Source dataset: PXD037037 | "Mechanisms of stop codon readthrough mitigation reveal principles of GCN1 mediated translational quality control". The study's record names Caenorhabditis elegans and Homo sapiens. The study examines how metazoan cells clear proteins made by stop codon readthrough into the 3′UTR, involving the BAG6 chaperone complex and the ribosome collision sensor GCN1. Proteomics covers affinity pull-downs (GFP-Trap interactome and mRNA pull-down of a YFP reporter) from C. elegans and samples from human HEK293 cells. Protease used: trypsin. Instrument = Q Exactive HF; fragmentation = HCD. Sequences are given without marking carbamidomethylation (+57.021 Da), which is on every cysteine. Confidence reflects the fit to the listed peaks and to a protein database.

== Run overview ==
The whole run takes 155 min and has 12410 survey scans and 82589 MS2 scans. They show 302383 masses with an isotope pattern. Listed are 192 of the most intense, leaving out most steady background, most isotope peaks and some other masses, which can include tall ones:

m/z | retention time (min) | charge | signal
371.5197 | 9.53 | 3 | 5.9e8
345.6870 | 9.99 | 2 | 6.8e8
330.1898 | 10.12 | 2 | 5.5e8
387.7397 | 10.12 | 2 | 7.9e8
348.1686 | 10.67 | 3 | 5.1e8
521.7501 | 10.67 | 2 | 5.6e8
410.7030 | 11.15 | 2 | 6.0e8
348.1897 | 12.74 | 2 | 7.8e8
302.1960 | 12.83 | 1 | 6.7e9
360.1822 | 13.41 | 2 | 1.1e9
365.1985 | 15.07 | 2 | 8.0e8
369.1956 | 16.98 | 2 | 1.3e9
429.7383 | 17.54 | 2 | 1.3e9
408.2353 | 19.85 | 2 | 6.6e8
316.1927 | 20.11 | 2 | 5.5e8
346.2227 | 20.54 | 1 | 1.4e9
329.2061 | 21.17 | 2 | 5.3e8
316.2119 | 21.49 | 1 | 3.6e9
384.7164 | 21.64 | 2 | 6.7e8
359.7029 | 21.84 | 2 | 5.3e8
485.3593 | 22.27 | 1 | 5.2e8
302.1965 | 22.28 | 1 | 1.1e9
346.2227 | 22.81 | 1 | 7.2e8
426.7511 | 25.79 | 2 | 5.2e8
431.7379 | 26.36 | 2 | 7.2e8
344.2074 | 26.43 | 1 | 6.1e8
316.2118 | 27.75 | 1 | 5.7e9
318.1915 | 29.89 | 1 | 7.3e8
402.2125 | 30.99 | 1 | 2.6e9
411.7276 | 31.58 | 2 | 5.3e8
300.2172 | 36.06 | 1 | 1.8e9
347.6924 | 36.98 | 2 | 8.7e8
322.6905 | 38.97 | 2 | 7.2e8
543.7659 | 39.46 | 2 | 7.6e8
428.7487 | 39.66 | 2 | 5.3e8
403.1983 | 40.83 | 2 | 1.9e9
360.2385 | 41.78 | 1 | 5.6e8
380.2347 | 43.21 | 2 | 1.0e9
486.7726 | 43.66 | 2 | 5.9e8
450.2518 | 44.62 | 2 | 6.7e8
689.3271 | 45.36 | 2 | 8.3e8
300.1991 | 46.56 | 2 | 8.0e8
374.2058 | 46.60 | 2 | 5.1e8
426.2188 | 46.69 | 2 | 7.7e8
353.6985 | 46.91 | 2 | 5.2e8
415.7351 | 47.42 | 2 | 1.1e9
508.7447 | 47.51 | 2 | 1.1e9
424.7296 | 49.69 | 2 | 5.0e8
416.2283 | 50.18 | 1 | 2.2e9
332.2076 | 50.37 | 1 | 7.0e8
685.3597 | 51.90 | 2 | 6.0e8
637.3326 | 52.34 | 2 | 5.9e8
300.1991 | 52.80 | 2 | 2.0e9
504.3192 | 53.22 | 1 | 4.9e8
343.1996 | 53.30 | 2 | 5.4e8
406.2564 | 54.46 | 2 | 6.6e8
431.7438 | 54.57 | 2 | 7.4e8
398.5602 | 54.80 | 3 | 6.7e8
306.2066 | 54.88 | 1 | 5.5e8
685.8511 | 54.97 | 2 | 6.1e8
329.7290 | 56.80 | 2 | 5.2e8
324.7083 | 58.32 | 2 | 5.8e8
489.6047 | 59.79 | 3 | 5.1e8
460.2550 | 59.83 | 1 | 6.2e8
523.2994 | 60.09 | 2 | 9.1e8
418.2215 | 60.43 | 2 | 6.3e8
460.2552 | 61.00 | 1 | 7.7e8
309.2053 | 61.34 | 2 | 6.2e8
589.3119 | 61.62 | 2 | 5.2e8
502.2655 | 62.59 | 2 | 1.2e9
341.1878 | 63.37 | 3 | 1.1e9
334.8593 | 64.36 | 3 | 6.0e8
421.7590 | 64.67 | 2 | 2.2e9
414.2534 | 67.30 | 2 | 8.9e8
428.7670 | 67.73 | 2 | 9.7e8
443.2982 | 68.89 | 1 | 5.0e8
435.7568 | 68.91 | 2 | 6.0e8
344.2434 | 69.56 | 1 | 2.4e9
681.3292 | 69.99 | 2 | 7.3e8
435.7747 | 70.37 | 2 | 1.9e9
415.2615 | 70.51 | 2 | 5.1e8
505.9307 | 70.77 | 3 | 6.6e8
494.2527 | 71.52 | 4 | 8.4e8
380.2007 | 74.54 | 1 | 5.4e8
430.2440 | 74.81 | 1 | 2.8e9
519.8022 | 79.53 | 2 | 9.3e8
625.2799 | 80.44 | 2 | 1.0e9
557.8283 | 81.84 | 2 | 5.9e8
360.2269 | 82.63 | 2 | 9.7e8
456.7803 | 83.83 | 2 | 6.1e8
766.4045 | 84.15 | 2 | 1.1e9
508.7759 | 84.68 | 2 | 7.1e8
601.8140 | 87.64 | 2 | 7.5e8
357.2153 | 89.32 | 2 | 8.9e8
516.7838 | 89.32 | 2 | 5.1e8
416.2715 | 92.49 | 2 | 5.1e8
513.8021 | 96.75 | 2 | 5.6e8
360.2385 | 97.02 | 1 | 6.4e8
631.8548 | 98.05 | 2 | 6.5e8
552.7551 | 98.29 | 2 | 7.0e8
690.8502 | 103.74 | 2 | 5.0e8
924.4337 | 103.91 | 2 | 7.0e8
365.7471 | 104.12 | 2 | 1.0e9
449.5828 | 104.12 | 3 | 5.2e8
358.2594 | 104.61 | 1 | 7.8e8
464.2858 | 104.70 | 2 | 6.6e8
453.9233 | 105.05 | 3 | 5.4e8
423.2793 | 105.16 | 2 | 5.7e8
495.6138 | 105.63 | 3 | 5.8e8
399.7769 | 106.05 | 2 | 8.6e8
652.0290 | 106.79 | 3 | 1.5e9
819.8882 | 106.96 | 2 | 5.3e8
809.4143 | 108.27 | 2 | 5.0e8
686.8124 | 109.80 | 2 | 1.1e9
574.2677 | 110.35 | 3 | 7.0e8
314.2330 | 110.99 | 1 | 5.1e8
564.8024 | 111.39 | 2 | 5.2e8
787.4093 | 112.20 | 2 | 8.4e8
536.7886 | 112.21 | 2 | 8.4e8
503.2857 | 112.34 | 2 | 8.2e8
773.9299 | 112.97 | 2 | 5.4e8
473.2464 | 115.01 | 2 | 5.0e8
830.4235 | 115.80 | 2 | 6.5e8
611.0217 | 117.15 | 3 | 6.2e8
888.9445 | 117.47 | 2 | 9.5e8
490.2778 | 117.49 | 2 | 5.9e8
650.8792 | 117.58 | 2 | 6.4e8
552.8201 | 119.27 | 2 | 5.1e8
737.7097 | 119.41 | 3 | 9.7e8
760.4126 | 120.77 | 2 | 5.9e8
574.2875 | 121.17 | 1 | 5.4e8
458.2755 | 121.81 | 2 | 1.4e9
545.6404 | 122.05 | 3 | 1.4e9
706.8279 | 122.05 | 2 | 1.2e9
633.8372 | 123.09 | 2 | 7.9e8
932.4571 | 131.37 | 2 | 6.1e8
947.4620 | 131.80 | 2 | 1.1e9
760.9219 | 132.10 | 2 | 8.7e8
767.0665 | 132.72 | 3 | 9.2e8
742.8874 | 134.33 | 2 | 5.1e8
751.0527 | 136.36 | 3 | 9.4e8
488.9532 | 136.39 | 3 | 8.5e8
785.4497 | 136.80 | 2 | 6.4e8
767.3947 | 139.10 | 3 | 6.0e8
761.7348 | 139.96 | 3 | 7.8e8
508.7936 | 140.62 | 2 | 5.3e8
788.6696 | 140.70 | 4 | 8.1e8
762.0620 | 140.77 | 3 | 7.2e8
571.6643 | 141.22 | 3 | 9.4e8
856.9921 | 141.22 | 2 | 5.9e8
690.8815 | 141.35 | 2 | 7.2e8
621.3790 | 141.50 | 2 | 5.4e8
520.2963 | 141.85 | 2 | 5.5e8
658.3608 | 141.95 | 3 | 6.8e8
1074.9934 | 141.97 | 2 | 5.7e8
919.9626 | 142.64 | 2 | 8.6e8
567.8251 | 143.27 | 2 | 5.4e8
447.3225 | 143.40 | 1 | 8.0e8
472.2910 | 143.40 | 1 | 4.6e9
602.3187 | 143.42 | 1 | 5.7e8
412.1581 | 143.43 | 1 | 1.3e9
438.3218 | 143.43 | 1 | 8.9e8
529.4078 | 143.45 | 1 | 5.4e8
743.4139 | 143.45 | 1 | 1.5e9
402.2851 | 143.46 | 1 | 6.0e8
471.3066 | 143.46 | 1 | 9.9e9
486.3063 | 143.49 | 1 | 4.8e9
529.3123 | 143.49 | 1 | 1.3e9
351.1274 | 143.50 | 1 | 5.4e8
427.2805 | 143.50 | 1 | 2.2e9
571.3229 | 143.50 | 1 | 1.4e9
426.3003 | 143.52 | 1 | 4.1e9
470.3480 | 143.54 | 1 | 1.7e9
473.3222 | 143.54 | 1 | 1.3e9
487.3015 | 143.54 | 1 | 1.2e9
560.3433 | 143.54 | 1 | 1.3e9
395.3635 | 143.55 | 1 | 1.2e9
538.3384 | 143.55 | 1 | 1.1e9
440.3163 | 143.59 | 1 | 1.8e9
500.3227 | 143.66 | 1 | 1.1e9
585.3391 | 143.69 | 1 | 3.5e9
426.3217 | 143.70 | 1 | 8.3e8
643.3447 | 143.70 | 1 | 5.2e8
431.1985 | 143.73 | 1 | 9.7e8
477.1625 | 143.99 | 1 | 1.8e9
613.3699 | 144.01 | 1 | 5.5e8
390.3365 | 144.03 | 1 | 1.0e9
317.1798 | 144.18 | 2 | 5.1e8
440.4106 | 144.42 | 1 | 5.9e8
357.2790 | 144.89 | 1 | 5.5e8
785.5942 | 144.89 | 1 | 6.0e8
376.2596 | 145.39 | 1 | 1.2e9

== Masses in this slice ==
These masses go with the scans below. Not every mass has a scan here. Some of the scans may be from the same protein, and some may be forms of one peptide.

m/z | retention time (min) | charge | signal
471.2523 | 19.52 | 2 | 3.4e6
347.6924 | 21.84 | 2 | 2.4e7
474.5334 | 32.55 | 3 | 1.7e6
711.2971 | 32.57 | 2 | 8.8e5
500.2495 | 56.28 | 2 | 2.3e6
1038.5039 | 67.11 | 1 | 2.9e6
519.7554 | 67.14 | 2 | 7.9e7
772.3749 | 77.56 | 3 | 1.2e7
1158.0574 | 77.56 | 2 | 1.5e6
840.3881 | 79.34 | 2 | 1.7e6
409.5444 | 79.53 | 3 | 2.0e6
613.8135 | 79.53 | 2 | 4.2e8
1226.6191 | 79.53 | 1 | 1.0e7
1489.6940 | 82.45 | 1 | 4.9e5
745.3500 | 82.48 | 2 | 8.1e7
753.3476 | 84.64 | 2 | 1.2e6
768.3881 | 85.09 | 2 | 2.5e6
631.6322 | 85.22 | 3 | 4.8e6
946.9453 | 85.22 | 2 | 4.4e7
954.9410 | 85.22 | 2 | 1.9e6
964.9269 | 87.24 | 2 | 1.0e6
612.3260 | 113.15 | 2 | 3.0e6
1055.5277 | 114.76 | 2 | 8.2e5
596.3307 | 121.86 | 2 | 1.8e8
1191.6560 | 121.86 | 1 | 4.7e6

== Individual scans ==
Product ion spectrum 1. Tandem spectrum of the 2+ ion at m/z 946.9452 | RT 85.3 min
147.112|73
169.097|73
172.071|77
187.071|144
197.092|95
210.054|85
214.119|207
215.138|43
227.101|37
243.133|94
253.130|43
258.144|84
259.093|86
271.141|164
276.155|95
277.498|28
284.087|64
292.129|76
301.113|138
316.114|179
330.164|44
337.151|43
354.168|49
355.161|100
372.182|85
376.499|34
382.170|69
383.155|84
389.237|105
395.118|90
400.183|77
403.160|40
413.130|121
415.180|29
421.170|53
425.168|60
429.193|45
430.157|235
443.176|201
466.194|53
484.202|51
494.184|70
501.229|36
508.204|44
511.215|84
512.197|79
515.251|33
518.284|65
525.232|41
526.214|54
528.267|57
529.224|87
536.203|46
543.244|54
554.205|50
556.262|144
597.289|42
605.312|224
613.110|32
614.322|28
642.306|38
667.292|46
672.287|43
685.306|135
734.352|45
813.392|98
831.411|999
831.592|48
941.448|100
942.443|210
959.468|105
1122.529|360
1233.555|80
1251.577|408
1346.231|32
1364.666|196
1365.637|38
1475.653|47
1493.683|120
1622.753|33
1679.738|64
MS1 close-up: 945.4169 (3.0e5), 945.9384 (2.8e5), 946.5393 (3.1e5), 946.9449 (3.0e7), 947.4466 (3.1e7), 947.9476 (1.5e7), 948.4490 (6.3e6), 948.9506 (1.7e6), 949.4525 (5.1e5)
Suggested sequence: VNGEEIEYQPESEIEK 99%
Protein: Vitellogenin-6 (vit-6, P18948)
Fragment assignments:
y1 147.112
int. NG 172.071
int. GE 187.071
b2-17 197.092
b2 214.119
int. EI-28 215.138
int. PE 227.101
int. EI 243.133
b3-18 253.130
y2-18 258.144
int. EE 259.093
b3 271.141
y2 276.155
int. YQ 292.129
int. NGE 301.113
int. GEE 316.114
int. SEI 330.164
int. QPE-18 337.151
int. QPE 355.161
b4-18 382.170
b4-17 383.155
y3 389.237
b4 400.183
int. EYQ-18 403.160
int. EYQ 421.170
int. NGEE 430.157
int. PESE 443.176
a5 501.229
b5-18 511.215
b5-17 512.197
y4 518.284
b5 529.224
int. PESEI 556.262
y5 605.312
b6 642.306
int. PESEIE 685.306
y6 734.352
y7-18 813.392
y7 831.411
y8-18 941.448
y8-17 942.443
y8 959.468
y9 1122.529
y10-18 1233.555
y10 1251.577
y11 1364.666
y12 1493.683
y13 1622.753
y14 1679.738

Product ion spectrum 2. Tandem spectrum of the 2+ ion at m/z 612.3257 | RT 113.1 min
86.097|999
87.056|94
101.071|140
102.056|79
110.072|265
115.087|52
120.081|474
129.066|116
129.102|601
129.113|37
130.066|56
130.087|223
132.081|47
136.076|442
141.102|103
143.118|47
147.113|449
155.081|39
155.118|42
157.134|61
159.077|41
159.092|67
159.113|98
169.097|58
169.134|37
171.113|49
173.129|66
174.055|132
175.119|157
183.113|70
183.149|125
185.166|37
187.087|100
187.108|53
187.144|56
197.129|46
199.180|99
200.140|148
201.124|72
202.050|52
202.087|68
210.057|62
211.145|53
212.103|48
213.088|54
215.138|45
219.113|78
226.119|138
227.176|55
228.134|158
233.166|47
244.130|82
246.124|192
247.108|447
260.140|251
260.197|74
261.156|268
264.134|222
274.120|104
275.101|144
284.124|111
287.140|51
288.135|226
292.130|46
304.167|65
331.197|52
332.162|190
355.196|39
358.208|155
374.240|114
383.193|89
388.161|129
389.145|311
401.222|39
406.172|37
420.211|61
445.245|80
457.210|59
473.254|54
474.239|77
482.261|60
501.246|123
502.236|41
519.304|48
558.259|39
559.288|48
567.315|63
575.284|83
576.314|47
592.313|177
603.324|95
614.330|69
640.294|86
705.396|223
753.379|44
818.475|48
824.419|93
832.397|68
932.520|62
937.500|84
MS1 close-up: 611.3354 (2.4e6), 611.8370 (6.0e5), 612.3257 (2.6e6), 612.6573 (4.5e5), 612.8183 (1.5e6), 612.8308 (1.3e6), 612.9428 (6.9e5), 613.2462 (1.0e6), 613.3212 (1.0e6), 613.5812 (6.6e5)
Suggested sequence: QYNIIW(diox)LNK 90%
Protein: Vitellogenin-6 (vit-6, P18948)
Fragment assignments:
immonium L/I 86.097
immonium N 87.056
a1 101.071
y1-18 129.102
y1-17 130.087
immonium Y 136.076
y1 147.113
immonium W 159.092
y2-17 244.130
y2 261.156
a2 264.134
b2-18 274.120
b2-17 275.101
b2 292.130
y3 374.240
b3-18 388.161
b3-17 389.145
b3 406.172
int. IIW(diox) 445.245
b4-18 501.246
b4-17 502.236
int. NIIW(diox) 559.288
y4-17 575.284
y4 592.313
precursor-18^2 603.324
b5-18 614.330
y5 705.396
y6 818.475
b6-18 832.397
y7 932.520

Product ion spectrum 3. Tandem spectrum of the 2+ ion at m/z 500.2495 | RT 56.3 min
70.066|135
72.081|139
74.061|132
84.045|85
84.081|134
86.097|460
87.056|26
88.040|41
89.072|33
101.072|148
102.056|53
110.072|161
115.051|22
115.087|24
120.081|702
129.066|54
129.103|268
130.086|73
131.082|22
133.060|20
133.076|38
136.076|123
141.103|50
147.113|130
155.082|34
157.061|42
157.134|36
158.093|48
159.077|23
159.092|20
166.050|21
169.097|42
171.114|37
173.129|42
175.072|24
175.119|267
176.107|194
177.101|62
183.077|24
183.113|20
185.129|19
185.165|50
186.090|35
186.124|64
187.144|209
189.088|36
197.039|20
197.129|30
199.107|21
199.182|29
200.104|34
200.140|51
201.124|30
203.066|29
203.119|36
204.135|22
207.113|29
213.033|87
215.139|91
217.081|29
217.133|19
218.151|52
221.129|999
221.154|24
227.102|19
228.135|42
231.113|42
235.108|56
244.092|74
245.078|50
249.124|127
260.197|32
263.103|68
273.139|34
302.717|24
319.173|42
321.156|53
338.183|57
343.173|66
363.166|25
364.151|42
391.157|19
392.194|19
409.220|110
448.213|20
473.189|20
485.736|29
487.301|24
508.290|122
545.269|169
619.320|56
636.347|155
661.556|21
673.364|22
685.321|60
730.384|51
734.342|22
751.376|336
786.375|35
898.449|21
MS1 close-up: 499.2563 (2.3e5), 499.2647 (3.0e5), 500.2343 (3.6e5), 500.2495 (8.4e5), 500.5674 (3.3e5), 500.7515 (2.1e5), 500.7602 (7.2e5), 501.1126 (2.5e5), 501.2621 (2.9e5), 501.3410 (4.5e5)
Suggested sequence: TFDQVAYR 99%
Protein: Vitellogenin-6 (vit-6, P18948)
Fragment assignments:
immonium V 72.081
a1 74.061
immonium Q-17 84.045
immonium D 88.040
immonium Q 101.072
immonium F 120.081
immonium Y 136.076
y1-17 158.093
int. VA 171.114
y1 175.119
int. QV-28 200.140
int. AY-28 207.113
a2 221.129
int. QV 228.135
b2-18 231.113
int. AY 235.108
int. DQ 244.092
b2 249.124
int. FD 263.103
y2-17 321.156
y2 338.183
b3 364.151
y3-17 392.194
y3 409.220
y4 508.290
y5-17 619.320
y5 636.347
y6-17 734.342
y6 751.376
y7 898.449

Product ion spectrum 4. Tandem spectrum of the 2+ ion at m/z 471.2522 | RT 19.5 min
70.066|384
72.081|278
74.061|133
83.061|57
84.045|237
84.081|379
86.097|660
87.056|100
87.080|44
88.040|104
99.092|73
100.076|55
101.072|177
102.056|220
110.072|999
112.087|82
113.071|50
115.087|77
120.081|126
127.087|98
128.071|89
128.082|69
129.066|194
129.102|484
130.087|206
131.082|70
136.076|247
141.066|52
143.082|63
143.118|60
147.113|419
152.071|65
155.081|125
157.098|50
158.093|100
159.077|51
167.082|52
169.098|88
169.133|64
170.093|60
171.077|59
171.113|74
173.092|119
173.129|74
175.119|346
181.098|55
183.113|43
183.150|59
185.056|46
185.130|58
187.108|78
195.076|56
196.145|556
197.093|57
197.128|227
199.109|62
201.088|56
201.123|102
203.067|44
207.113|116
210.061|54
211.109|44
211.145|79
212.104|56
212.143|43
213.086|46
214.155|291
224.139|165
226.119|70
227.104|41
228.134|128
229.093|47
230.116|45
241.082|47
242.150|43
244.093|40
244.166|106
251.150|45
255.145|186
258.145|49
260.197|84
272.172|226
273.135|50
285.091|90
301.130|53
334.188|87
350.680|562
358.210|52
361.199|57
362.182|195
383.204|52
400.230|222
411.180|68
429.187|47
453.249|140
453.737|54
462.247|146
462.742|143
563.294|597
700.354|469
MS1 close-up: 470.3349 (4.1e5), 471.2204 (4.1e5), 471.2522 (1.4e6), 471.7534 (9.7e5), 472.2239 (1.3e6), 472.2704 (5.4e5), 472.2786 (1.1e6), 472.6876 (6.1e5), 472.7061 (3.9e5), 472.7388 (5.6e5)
Suggested sequence: QIHYQPR 98%
Protein: Vitellogenin-6 (vit-6, P18948)
Fragment assignments:
immonium P 70.066
immonium Q-17 84.045
immonium L/I 86.097
a1 101.072
immonium H 110.072
immonium R-17 112.087
immonium Y 136.076
y1-17 158.093
y1 175.119
a2 214.155
b2-18 224.139
int. QP 226.119
b2 242.150
int. IH 251.150
y2-17 255.145
y2 272.172
int. HY-28 273.135
int. HY 301.130
y5^2 350.680
b3-18 361.199
b3-17 362.182
y3-17 383.204
y3 400.230
int. HYQ 429.187
precursor-18^2 462.247
precursor-17^2 462.742
y4 563.294
y5 700.354

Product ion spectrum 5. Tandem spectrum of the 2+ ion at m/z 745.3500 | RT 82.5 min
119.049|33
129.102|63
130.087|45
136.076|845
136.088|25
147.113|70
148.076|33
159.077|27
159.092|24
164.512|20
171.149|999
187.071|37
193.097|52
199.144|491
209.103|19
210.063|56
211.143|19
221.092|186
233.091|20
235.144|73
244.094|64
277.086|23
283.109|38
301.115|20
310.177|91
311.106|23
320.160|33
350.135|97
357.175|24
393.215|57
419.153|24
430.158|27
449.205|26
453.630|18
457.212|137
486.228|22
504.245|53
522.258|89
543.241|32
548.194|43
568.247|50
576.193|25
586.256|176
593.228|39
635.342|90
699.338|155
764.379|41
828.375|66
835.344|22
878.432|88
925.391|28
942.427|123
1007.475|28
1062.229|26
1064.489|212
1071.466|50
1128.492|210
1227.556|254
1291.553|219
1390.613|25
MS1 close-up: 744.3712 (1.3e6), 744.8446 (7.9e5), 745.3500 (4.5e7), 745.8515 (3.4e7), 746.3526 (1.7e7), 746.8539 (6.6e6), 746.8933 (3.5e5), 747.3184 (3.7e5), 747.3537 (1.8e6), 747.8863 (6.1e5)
Suggested sequence: VVYGENEIEM(ox)YK 99%
Protein: Vitellogenin-6 (vit-6, P18948)
Fragment assignments:
y1-18 129.102
y1-17 130.087
immonium Y 136.076
y1 147.113
int. GE-28 159.077
a2 171.149
int. GE 187.071
int. YG-28 193.097
b2 199.144
int. YG 221.092
int. EN 244.094
int. EM(ox) 277.086
int. M(ox)Y-28 283.109
int. GEN 301.115
y2 310.177
int. M(ox)Y 311.106
int. VYG 320.160
int. YGE 350.135
int. NEI 357.175
y3-64 393.215
int. GENE 430.158
int. VYGE 449.205
y3 457.212
y4-64 522.258
y4-18 568.247
y4 586.256
y5-64 635.342
y5 699.338
y6-64 764.379
y6 828.375
y7-64 878.432
y7-17 925.391
y7 942.427
y8-64 1007.475
y9-64 1064.489
y8 1071.466
y9 1128.492
y10-64 1227.556
y10 1291.553
y11 1390.613

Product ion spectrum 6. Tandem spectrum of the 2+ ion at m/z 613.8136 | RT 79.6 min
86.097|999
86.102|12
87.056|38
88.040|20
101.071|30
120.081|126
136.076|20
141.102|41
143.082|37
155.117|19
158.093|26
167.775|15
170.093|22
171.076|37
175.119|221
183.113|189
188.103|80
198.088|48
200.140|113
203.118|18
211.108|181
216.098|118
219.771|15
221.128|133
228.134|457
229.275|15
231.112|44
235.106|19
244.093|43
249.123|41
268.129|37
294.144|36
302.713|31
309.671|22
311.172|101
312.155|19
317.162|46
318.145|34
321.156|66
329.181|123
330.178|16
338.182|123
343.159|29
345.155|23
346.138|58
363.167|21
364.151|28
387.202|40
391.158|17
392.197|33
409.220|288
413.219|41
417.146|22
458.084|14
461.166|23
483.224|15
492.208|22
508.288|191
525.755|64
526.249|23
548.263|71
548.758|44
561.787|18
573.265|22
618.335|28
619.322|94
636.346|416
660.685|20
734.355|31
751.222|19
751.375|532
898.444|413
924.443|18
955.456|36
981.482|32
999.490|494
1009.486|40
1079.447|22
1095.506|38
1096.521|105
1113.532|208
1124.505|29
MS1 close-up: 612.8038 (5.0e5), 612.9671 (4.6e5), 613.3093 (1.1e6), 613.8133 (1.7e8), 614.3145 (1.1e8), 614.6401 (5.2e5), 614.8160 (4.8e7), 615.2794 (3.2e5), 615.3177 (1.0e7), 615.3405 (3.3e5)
Compared with scan 3, the neutral mass is about 227.13 Da heavier. Shared peaks include that scan's y1, y2, y3, y4, y5, y6 and y7.
Suggested sequence: INTFDQVAYR 99%
Protein: Vitellogenin-6 (vit-6, P18948)
Fragment assignments:
immonium L/I 86.097
immonium N 87.056
immonium D 88.040
immonium Q 101.071
immonium F 120.081
immonium Y 136.076
y1-17 158.093
y1 175.119
int. NT-28 188.103
int. NT-18 198.088
a2 200.140
b2-17 211.108
int. NT 216.098
int. TF-28 221.128
b2 228.134
int. TF-18 231.112
int. AY 235.106
int. DQ 244.093
int. TF 249.123
b3-18 311.172
b3-17 312.155
y2-17 321.156
b3 329.181
y2 338.182
int. DQV 343.159
int. NTF-18 345.155
int. TFD-18 346.138
int. NTF 363.167
int. TFD 364.151
y3-17 392.197
y3 409.220
int. TFDQ 492.208
y4 508.288
y9-18^2 548.263
y9-17^2 548.758
b5-18 573.265
y5-17 619.322
y5 636.346
y6 751.375
y7 898.444
y8-18 981.482
y8 999.490
y9 1113.532

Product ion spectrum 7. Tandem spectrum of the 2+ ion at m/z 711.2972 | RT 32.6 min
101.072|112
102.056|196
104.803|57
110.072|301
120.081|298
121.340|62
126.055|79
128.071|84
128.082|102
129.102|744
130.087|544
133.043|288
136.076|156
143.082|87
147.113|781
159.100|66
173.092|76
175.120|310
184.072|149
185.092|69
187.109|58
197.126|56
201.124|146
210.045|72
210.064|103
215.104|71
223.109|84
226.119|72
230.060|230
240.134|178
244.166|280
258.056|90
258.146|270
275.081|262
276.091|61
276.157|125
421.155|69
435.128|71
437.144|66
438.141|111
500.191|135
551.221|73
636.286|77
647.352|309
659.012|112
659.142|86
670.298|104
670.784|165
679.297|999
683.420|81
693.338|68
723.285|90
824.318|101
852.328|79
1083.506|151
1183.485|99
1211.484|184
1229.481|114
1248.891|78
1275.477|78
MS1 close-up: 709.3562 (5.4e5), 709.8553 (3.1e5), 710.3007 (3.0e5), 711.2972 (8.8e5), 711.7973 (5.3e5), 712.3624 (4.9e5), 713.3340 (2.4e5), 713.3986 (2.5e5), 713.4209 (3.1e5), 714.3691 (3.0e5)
Suggested sequence: CNYEREM(ox)FEK 99%
Protein: Vitellogenin-6 (vit-6, P18948)
Fragment assignments:
immonium E 102.056
immonium F 120.081
y1-18 129.102
y1-17 130.087
a1 133.043
immonium Y 136.076
y1 147.113
b2-17 258.056
y2-18 258.146
b2 275.081
y2 276.157
b3 438.141
b7^2 500.191
precursor-64^2 679.297
b5 723.285
b6 852.328
y8-64 1083.506
b9-64 1211.484
b9 1275.477

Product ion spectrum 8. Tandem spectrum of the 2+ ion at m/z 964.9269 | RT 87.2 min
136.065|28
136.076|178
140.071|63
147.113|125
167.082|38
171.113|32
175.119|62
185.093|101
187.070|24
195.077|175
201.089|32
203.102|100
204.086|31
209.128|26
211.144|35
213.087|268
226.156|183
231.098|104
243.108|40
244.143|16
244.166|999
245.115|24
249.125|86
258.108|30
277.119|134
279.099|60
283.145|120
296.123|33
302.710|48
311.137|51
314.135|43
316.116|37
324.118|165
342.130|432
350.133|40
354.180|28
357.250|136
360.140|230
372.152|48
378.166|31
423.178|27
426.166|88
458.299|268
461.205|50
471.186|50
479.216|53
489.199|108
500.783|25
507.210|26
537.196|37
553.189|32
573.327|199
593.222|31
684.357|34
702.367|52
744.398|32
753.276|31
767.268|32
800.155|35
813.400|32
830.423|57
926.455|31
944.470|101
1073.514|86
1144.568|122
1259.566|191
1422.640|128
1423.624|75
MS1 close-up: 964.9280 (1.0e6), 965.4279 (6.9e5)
Suggested sequence: ETEFYDAENQEN(deam)TIPK 99%
Protein: Vitellogenin-6 (vit-6, P18948)
Fragment assignments:
immonium Y 136.076
y1 147.113
int. DA 187.070
int. AE 201.089
a2 203.102
int. IP 211.144
b2-18 213.087
y2-18 226.156
b2 231.098
int. NQ 243.108
y2 244.166
int. EF-28 249.125
int. QE 258.108
int. EF 277.119
int. YD 279.099
int. FY-28 283.145
int. FY 311.137
int. DAE 316.116
b3-18 342.130
int. YDA 350.133
y3 357.250
b3 360.140
int. ENQ 372.152
int. TEF 378.166
int. FYD 426.166
y4 458.299
a4 479.216
b4-18 489.199
b4 507.210
y5 573.327
y6-18 684.357
y6 702.367
y7-17 813.400
y7 830.423
y8-18 926.455
y8 944.470
y9 1073.514
y11 1259.566
y12 1422.640

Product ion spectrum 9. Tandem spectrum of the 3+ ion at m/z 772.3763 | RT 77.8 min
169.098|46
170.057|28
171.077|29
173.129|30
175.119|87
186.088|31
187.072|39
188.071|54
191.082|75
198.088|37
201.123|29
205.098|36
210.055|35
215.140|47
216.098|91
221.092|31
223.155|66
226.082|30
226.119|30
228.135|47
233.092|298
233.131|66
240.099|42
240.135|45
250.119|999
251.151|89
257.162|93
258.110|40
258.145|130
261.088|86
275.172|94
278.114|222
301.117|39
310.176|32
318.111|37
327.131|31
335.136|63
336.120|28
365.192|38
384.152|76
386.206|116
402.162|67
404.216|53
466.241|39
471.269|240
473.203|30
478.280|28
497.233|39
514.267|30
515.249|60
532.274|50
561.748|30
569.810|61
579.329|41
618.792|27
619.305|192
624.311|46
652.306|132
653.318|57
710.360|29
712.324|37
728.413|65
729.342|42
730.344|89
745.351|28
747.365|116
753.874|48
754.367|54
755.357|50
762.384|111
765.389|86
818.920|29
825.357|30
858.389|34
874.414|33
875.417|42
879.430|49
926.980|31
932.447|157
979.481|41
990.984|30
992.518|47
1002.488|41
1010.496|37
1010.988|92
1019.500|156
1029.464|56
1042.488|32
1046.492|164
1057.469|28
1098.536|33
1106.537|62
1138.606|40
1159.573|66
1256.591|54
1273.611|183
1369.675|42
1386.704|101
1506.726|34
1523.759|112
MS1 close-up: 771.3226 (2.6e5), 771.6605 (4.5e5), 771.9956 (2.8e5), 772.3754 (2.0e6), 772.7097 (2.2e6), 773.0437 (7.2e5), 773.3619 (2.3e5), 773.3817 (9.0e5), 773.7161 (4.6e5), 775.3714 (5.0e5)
Suggested sequence: NYGENTIHININGQQSQEQK 99%
Protein: Vitellogenin-6 (vit-6, P18948)
Fragment assignments:
int. GQ 186.088
int. GE 187.072
int. NT-18 198.088
int. TI 215.140
int. NT 216.098
int. YG 221.092
int. IH-28 223.155
int. IN 228.135
int. QE-18 240.099
a2 250.119
int. IH 251.151
y2-18 257.162
int. QE 258.110
y2-17 258.145
b2-17 261.088
y2 275.172
b2 278.114
int. GEN 301.117
b3-17 318.111
b3 335.136
int. HIN 365.192
y3-18 386.206
int. GENT 402.162
y3 404.216
int. NTIH 466.241
int. QSQE 473.203
int. IHIN 478.280
y4-18 514.267
y4-17 515.249
y4 532.274
y5 619.305
b13-17^2 712.324
y6-18 729.342
y6-17 730.344
y6 747.365
y13-17^2 753.874
y13^2 762.384
y14^2 818.920
y7-17 858.389
y7 875.417
y8 932.447
y17^2 990.984
y18-18^2 1010.496
y18-17^2 1010.988
y18^2 1019.500
y9-17 1029.464
b9 1042.488
y9 1046.492
y10 1159.573
y11-17 1256.591
y11 1273.611
y12-17 1369.675
y12 1386.704
y13-17 1506.726
y13 1523.759

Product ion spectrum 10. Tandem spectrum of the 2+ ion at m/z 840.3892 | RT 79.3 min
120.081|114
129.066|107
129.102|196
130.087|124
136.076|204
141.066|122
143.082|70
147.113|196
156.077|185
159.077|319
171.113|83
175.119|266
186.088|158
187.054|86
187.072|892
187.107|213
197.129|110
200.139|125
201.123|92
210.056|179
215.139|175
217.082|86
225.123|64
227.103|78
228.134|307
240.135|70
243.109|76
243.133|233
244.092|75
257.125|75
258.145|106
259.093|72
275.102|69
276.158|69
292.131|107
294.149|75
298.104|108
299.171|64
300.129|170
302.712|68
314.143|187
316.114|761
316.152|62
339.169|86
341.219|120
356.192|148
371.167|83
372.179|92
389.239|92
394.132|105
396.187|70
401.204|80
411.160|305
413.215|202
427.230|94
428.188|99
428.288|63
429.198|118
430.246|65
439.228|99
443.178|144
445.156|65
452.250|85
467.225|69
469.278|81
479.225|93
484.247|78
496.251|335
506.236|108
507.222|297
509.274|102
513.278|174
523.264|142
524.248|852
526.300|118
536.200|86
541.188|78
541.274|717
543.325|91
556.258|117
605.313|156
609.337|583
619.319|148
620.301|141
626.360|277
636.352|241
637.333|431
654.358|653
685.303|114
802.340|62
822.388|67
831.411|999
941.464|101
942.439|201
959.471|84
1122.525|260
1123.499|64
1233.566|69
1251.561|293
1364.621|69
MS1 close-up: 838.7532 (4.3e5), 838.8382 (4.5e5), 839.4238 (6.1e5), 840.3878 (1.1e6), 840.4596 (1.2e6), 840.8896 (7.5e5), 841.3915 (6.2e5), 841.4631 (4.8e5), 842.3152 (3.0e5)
Compared with scan 1, the neutral mass is about 213.11 Da lighter. Recurring here: scan 1's y1, y2, y3, y5, y7, y8, y9 and y10. Shifted by that mass: that scan's b4 to 187.072 (b2 here), b5 to 316.114 (b3 here), b6 to 429.198 (b4 here).
Suggested sequence: GEEIEYQPESEIEK 99%
Protein: Vitellogenin-6 (vit-6, P18948)
Fragment assignments:
y1-18 129.102
y1-17 130.087
immonium Y 136.076
y1 147.113
a2 159.077
b2 187.072
y2-18 258.145
y2 276.158
b3-18 298.104
b3 316.114
int. EEI 372.179
y3 389.239
a4 401.204
b4 429.198
int. PESE 443.178
int. PESEI 556.258
y5 605.313
int. PESEIE 685.303
y7 831.411
y8-18 941.464
y8-17 942.439
y8 959.471
y9 1122.525
y10-18 1233.566
y10 1251.561

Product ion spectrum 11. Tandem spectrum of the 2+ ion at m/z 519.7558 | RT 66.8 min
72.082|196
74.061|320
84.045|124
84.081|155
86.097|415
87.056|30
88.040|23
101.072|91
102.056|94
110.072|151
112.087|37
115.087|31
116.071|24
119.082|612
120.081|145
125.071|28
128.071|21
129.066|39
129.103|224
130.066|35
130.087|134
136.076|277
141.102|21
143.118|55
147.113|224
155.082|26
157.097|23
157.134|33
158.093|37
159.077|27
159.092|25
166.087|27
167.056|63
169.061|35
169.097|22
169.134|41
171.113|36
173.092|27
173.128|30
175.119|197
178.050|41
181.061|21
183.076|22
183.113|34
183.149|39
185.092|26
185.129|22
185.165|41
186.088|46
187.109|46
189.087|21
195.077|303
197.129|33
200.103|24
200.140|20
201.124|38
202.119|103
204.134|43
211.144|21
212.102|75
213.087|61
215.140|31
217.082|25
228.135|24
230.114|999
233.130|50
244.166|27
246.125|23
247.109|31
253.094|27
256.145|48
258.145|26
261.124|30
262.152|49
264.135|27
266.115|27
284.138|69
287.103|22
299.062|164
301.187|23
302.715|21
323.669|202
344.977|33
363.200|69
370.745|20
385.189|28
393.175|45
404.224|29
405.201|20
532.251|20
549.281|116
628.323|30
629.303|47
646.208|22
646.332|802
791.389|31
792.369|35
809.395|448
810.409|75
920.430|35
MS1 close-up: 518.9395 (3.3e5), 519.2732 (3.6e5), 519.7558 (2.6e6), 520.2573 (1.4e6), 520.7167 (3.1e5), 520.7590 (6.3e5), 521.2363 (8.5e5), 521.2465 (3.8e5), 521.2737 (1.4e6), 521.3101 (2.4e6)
Suggested sequence: TQYPWTSR 99%
Protein: Vitellogenin-6 (vit-6, P18948)
Fragment assignments:
a1 74.061
immonium Q-17 84.045
immonium Q 101.072
immonium R-17 112.087
immonium Y 136.076
y1-17 158.093
immonium W 159.092
y1 175.119
int. TS 189.087
a2 202.119
b2-18 212.102
b2-17 213.087
b2 230.114
int. YP-28 233.130
int. PW-28 256.145
int. YP 261.124
y2 262.152
int. PW 284.138
y5^2 323.669
y3 363.200
int. PWT 385.189
b3 393.175
y6^2 405.201
y4-17 532.251
y4 549.281
y5-18 628.323
y5-17 629.303
y5 646.332
y6-18 791.389
y6-17 792.369
y6 809.395
y7-17 920.430

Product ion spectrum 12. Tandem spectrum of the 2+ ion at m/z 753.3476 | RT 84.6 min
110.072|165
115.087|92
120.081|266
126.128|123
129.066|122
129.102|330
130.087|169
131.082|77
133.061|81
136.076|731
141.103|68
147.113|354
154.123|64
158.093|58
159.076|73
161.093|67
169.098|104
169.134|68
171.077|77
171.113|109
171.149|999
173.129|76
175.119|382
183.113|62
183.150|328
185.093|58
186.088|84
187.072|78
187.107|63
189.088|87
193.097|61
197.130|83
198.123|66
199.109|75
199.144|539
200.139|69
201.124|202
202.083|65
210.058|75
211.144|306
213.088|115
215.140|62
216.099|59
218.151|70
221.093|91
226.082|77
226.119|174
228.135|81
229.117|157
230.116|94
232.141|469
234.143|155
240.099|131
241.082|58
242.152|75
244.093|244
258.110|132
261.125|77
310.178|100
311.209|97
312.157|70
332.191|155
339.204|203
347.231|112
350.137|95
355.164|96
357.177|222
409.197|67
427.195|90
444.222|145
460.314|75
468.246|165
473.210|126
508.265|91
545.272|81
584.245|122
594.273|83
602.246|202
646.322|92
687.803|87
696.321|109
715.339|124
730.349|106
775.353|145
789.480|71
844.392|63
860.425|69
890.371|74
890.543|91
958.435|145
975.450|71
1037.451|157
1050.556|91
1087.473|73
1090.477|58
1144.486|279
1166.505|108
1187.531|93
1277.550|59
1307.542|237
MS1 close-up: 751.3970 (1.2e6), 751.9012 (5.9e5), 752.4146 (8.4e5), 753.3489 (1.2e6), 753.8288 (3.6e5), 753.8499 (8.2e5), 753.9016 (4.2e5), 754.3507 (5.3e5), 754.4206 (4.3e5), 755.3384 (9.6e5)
Relative to scan 5, this peptide measures about 16.00 Da heavier. Recurring here: that scan's b2, y1 and y2. Moved by the same mass: scan 5's y3 to 473.210, y4 to 602.246, y5 to 715.339, y7 to 958.435, y8 to 1087.473.
Suggested sequence: VVYGENEIEM(diox)YK 90%
Protein: Vitellogenin-6 (vit-6, P18948)
Fragment assignments:
y1-18 129.102
y1-17 130.087
immonium Y 136.076
y1 147.113
a2 171.149
b2 199.144
y2 310.178
int. YGE 350.137
int. NEI 357.177
y3 473.210
y4-18 584.245
y4 602.246
y5 715.339
y6 844.392
y7 958.435
y8 1087.473
y9 1144.486
y10 1307.542

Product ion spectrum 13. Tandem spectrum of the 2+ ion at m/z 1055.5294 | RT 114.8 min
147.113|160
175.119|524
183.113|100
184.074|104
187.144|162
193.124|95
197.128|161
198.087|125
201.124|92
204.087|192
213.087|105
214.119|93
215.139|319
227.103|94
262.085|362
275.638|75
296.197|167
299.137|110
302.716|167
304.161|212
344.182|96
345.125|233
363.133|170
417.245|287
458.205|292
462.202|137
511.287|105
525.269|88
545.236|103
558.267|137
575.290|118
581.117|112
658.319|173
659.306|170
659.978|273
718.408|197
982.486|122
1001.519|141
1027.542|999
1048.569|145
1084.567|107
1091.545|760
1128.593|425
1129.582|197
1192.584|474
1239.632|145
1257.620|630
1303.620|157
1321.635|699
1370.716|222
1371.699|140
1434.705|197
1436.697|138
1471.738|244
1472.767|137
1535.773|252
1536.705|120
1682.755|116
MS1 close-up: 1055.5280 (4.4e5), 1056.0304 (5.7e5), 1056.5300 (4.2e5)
Suggested sequence: LTVNM(ox)TIETPM(ox)ETTVLER 99%
Protein: Vitellogenin-6 (vit-6, P18948)
Fragment assignments:
y1 175.119
int. TV-18 183.113
a2 187.144
b2-18 197.128
int. TV 201.124
int. VN 214.119
b2 215.139
int. NM(ox) 262.085
b3-18 296.197
y2 304.161
int. TIE 344.182
int. NM(ox)T-18 345.125
int. NM(ox)T 363.133
y3 417.245
int. TVNM(ox) 462.202
b5-64 511.287
b5-17 558.267
b5 575.290
b6-18 658.319
b6-17 659.306
y6 718.408
y9-64 1027.542
y9 1091.545
y10-64 1128.593
y10 1192.584
y11-18 1303.620
y11 1321.635
y12-64 1370.716
y12 1434.705
y13 1535.773

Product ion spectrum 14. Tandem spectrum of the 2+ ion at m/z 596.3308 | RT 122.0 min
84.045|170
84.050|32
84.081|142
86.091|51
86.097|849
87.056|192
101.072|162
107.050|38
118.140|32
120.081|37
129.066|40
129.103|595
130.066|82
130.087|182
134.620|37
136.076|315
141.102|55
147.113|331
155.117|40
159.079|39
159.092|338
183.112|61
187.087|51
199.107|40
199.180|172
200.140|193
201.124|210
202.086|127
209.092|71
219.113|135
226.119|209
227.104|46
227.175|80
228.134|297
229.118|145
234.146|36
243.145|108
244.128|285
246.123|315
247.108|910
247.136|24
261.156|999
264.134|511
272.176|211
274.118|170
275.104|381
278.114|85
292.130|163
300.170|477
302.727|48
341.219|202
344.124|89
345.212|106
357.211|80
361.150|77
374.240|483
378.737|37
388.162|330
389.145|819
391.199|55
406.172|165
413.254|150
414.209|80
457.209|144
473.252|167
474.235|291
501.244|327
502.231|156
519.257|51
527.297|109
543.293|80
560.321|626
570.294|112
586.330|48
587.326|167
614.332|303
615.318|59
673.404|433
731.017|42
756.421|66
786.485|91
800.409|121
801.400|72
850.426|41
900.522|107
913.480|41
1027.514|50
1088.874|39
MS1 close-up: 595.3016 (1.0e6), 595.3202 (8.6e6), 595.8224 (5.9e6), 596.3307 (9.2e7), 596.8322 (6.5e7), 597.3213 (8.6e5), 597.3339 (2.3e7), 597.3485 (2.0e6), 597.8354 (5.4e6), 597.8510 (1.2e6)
Against scan 2, this peptide measures about 31.99 Da lighter. Shared peaks include that scan's b2, b3, y1, y2 and y3. Shifted by that mass: that scan's y4 to 560.321, y5 to 673.404, y6 to 786.485, y7 to 900.522.
Suggested sequence: QYNIIWLNK 99%
Protein: Vitellogenin-6 (vit-6, P18948)
Fragment assignments:
immonium Q-17 84.045
immonium K-17 84.081
immonium L/I 86.097
immonium N 87.056
a1 101.072
y1-18 129.103
y1-17 130.087
immonium Y 136.076
y1 147.113
immonium W 159.092
int. II-28 199.180
int. NI-28 200.140
int. II 227.175
int. NI 228.134
y2-18 243.145
y2-17 244.128
y2 261.156
a2 264.134
int. IW-28 272.176
b2-18 274.118
b2-17 275.104
int. YN 278.114
b2 292.130
int. IW 300.170
int. NII 341.219
y3-17 357.211
y3 374.240
b3-18 388.162
b3-17 389.145
int. YNI 391.199
b3 406.172
int. IIW 413.254
b4-18 501.244
b4-17 502.231
b4 519.257
int. NIIW 527.297
y4-17 543.293
y4 560.321
precursor-18^2 587.326
b5-18 614.332
b5-17 615.318
y5 673.404
y6 786.485
b6-18 800.409
b6-17 801.400
y7 900.522

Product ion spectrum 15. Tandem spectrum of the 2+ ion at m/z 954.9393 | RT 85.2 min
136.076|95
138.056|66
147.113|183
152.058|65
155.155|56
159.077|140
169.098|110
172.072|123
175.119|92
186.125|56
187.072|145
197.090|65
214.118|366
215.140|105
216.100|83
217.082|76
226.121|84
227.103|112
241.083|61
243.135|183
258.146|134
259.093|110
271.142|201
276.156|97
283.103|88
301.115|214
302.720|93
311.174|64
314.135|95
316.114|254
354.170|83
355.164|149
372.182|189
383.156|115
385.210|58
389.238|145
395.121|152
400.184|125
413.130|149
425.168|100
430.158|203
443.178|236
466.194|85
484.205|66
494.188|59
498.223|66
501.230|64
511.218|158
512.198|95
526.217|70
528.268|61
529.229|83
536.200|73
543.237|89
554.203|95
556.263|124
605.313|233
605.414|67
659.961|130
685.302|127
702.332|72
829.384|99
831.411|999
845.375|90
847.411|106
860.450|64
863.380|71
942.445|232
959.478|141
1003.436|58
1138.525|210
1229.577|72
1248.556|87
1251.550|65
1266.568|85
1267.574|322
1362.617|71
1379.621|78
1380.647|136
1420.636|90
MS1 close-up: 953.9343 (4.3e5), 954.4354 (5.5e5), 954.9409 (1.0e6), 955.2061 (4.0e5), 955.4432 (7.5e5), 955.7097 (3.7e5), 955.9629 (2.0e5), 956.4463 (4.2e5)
Suggested sequence: unassigned

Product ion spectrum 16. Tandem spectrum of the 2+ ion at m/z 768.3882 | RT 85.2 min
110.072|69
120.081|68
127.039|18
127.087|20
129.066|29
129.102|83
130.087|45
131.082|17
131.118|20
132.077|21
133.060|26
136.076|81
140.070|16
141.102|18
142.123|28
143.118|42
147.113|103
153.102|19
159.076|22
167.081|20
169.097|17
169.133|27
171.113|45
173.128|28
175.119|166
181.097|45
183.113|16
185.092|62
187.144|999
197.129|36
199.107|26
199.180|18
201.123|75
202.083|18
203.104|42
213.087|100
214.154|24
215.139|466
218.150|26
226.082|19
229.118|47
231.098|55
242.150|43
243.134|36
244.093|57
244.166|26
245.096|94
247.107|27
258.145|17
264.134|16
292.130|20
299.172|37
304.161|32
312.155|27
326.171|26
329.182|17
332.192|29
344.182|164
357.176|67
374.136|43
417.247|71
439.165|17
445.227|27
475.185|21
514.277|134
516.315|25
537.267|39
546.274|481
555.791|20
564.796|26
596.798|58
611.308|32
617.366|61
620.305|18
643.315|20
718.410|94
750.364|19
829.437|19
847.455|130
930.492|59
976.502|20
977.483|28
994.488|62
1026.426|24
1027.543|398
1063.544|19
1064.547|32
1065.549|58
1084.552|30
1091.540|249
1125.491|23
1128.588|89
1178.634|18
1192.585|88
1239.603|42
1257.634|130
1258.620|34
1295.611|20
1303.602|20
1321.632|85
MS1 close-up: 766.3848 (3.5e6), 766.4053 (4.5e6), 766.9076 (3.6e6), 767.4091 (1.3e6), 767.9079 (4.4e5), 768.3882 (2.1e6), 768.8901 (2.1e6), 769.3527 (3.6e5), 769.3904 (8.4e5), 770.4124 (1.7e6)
Relative to scan 13, the neutral mass is about 574.28 Da lighter. The peaks in common include scan 13's y1, y2, y3, y6, y9, y10 and y11.
Suggested sequence: TIETPM(ox)ETTVLER 99%
Protein: Vitellogenin-6 (vit-6, P18948)
Fragment assignments:
int. TP-28 171.113
int. TV-28 173.128
y1 175.119
int. TP-18 181.097
int. TV-18 183.113
int. TT-18 185.092
a2 187.144
b2-18 197.129
int. TP 199.107
int. TV 201.123
int. TT 203.104
int. ET-18 213.087
b2 215.139
int. ET 231.098
int. IE 243.134
int. PM(ox) 245.096
y2 304.161
b3-18 326.171
b3 344.182
int. PM(ox)E 374.136
y3 417.247
b4 445.227
int. ETPM(ox) 475.185
y9-64^2 514.277
y4 516.315
y9-18^2 537.267
y9^2 546.274
y10-64^2 564.796
y10^2 596.798
y5 617.366
y6 718.410
y7-18 829.437
y7 847.455
y8-64 930.492
y8 994.488
y9-64 1027.543
y9 1091.540
y10-64 1128.588
y10 1192.585
y11-64 1257.634
y11 1321.632

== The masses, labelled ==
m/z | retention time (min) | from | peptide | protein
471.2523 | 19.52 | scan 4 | QIHYQPR | vit-6
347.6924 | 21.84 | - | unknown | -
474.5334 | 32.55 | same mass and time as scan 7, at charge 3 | CNYEREM(ox)FEK | vit-6
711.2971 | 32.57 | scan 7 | CNYEREM(ox)FEK | vit-6
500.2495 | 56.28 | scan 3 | TFDQVAYR | vit-6
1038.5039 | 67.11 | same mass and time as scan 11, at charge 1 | TQYPWTSR | vit-6
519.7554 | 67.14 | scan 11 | TQYPWTSR | vit-6
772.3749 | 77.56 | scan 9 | NYGENTIHININGQQSQEQK | vit-6
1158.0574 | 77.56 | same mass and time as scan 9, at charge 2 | NYGENTIHININGQQSQEQK | vit-6
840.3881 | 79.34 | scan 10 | GEEIEYQPESEIEK | vit-6
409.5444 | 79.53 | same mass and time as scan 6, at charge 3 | INTFDQVAYR | vit-6
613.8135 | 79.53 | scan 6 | INTFDQVAYR | vit-6
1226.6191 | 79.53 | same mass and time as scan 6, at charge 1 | INTFDQVAYR | vit-6
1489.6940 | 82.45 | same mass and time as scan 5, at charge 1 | VVYGENEIEM(ox)YK | vit-6
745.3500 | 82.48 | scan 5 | VVYGENEIEM(ox)YK | vit-6
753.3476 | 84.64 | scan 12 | VVYGENEIEM(diox)YK | vit-6
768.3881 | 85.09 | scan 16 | TIETPM(ox)ETTVLER | vit-6
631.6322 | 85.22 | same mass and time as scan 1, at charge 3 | VNGEEIEYQPESEIEK | vit-6
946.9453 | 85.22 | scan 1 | VNGEEIEYQPESEIEK | vit-6
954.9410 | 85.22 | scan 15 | unknown | -
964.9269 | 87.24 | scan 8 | ETEFYDAENQEN(deam)TIPK | vit-6
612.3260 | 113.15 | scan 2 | QYNIIW(diox)LNK | vit-6
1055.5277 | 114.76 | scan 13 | LTVNM(ox)TIETPM(ox)ETTVLER | vit-6
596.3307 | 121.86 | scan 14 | QYNIIWLNK | vit-6
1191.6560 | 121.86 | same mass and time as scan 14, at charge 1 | QYNIIWLNK | vit-6

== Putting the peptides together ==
- Scans 1, 2, 3, 4, 5, 6, 7, 8, 9, 10, 11, 12, 13, 14 and 16: 13 peptides of Vitellogenin-6 (vit-6, P18948). These scans cover residues 1181-1200, 1253-1260, 1285-1302, 1313-1319, 1349-1358, 1399-1410, 1419-1434, 1436-1444, 1487-1502 and 1514-1523 of its 1651 residues.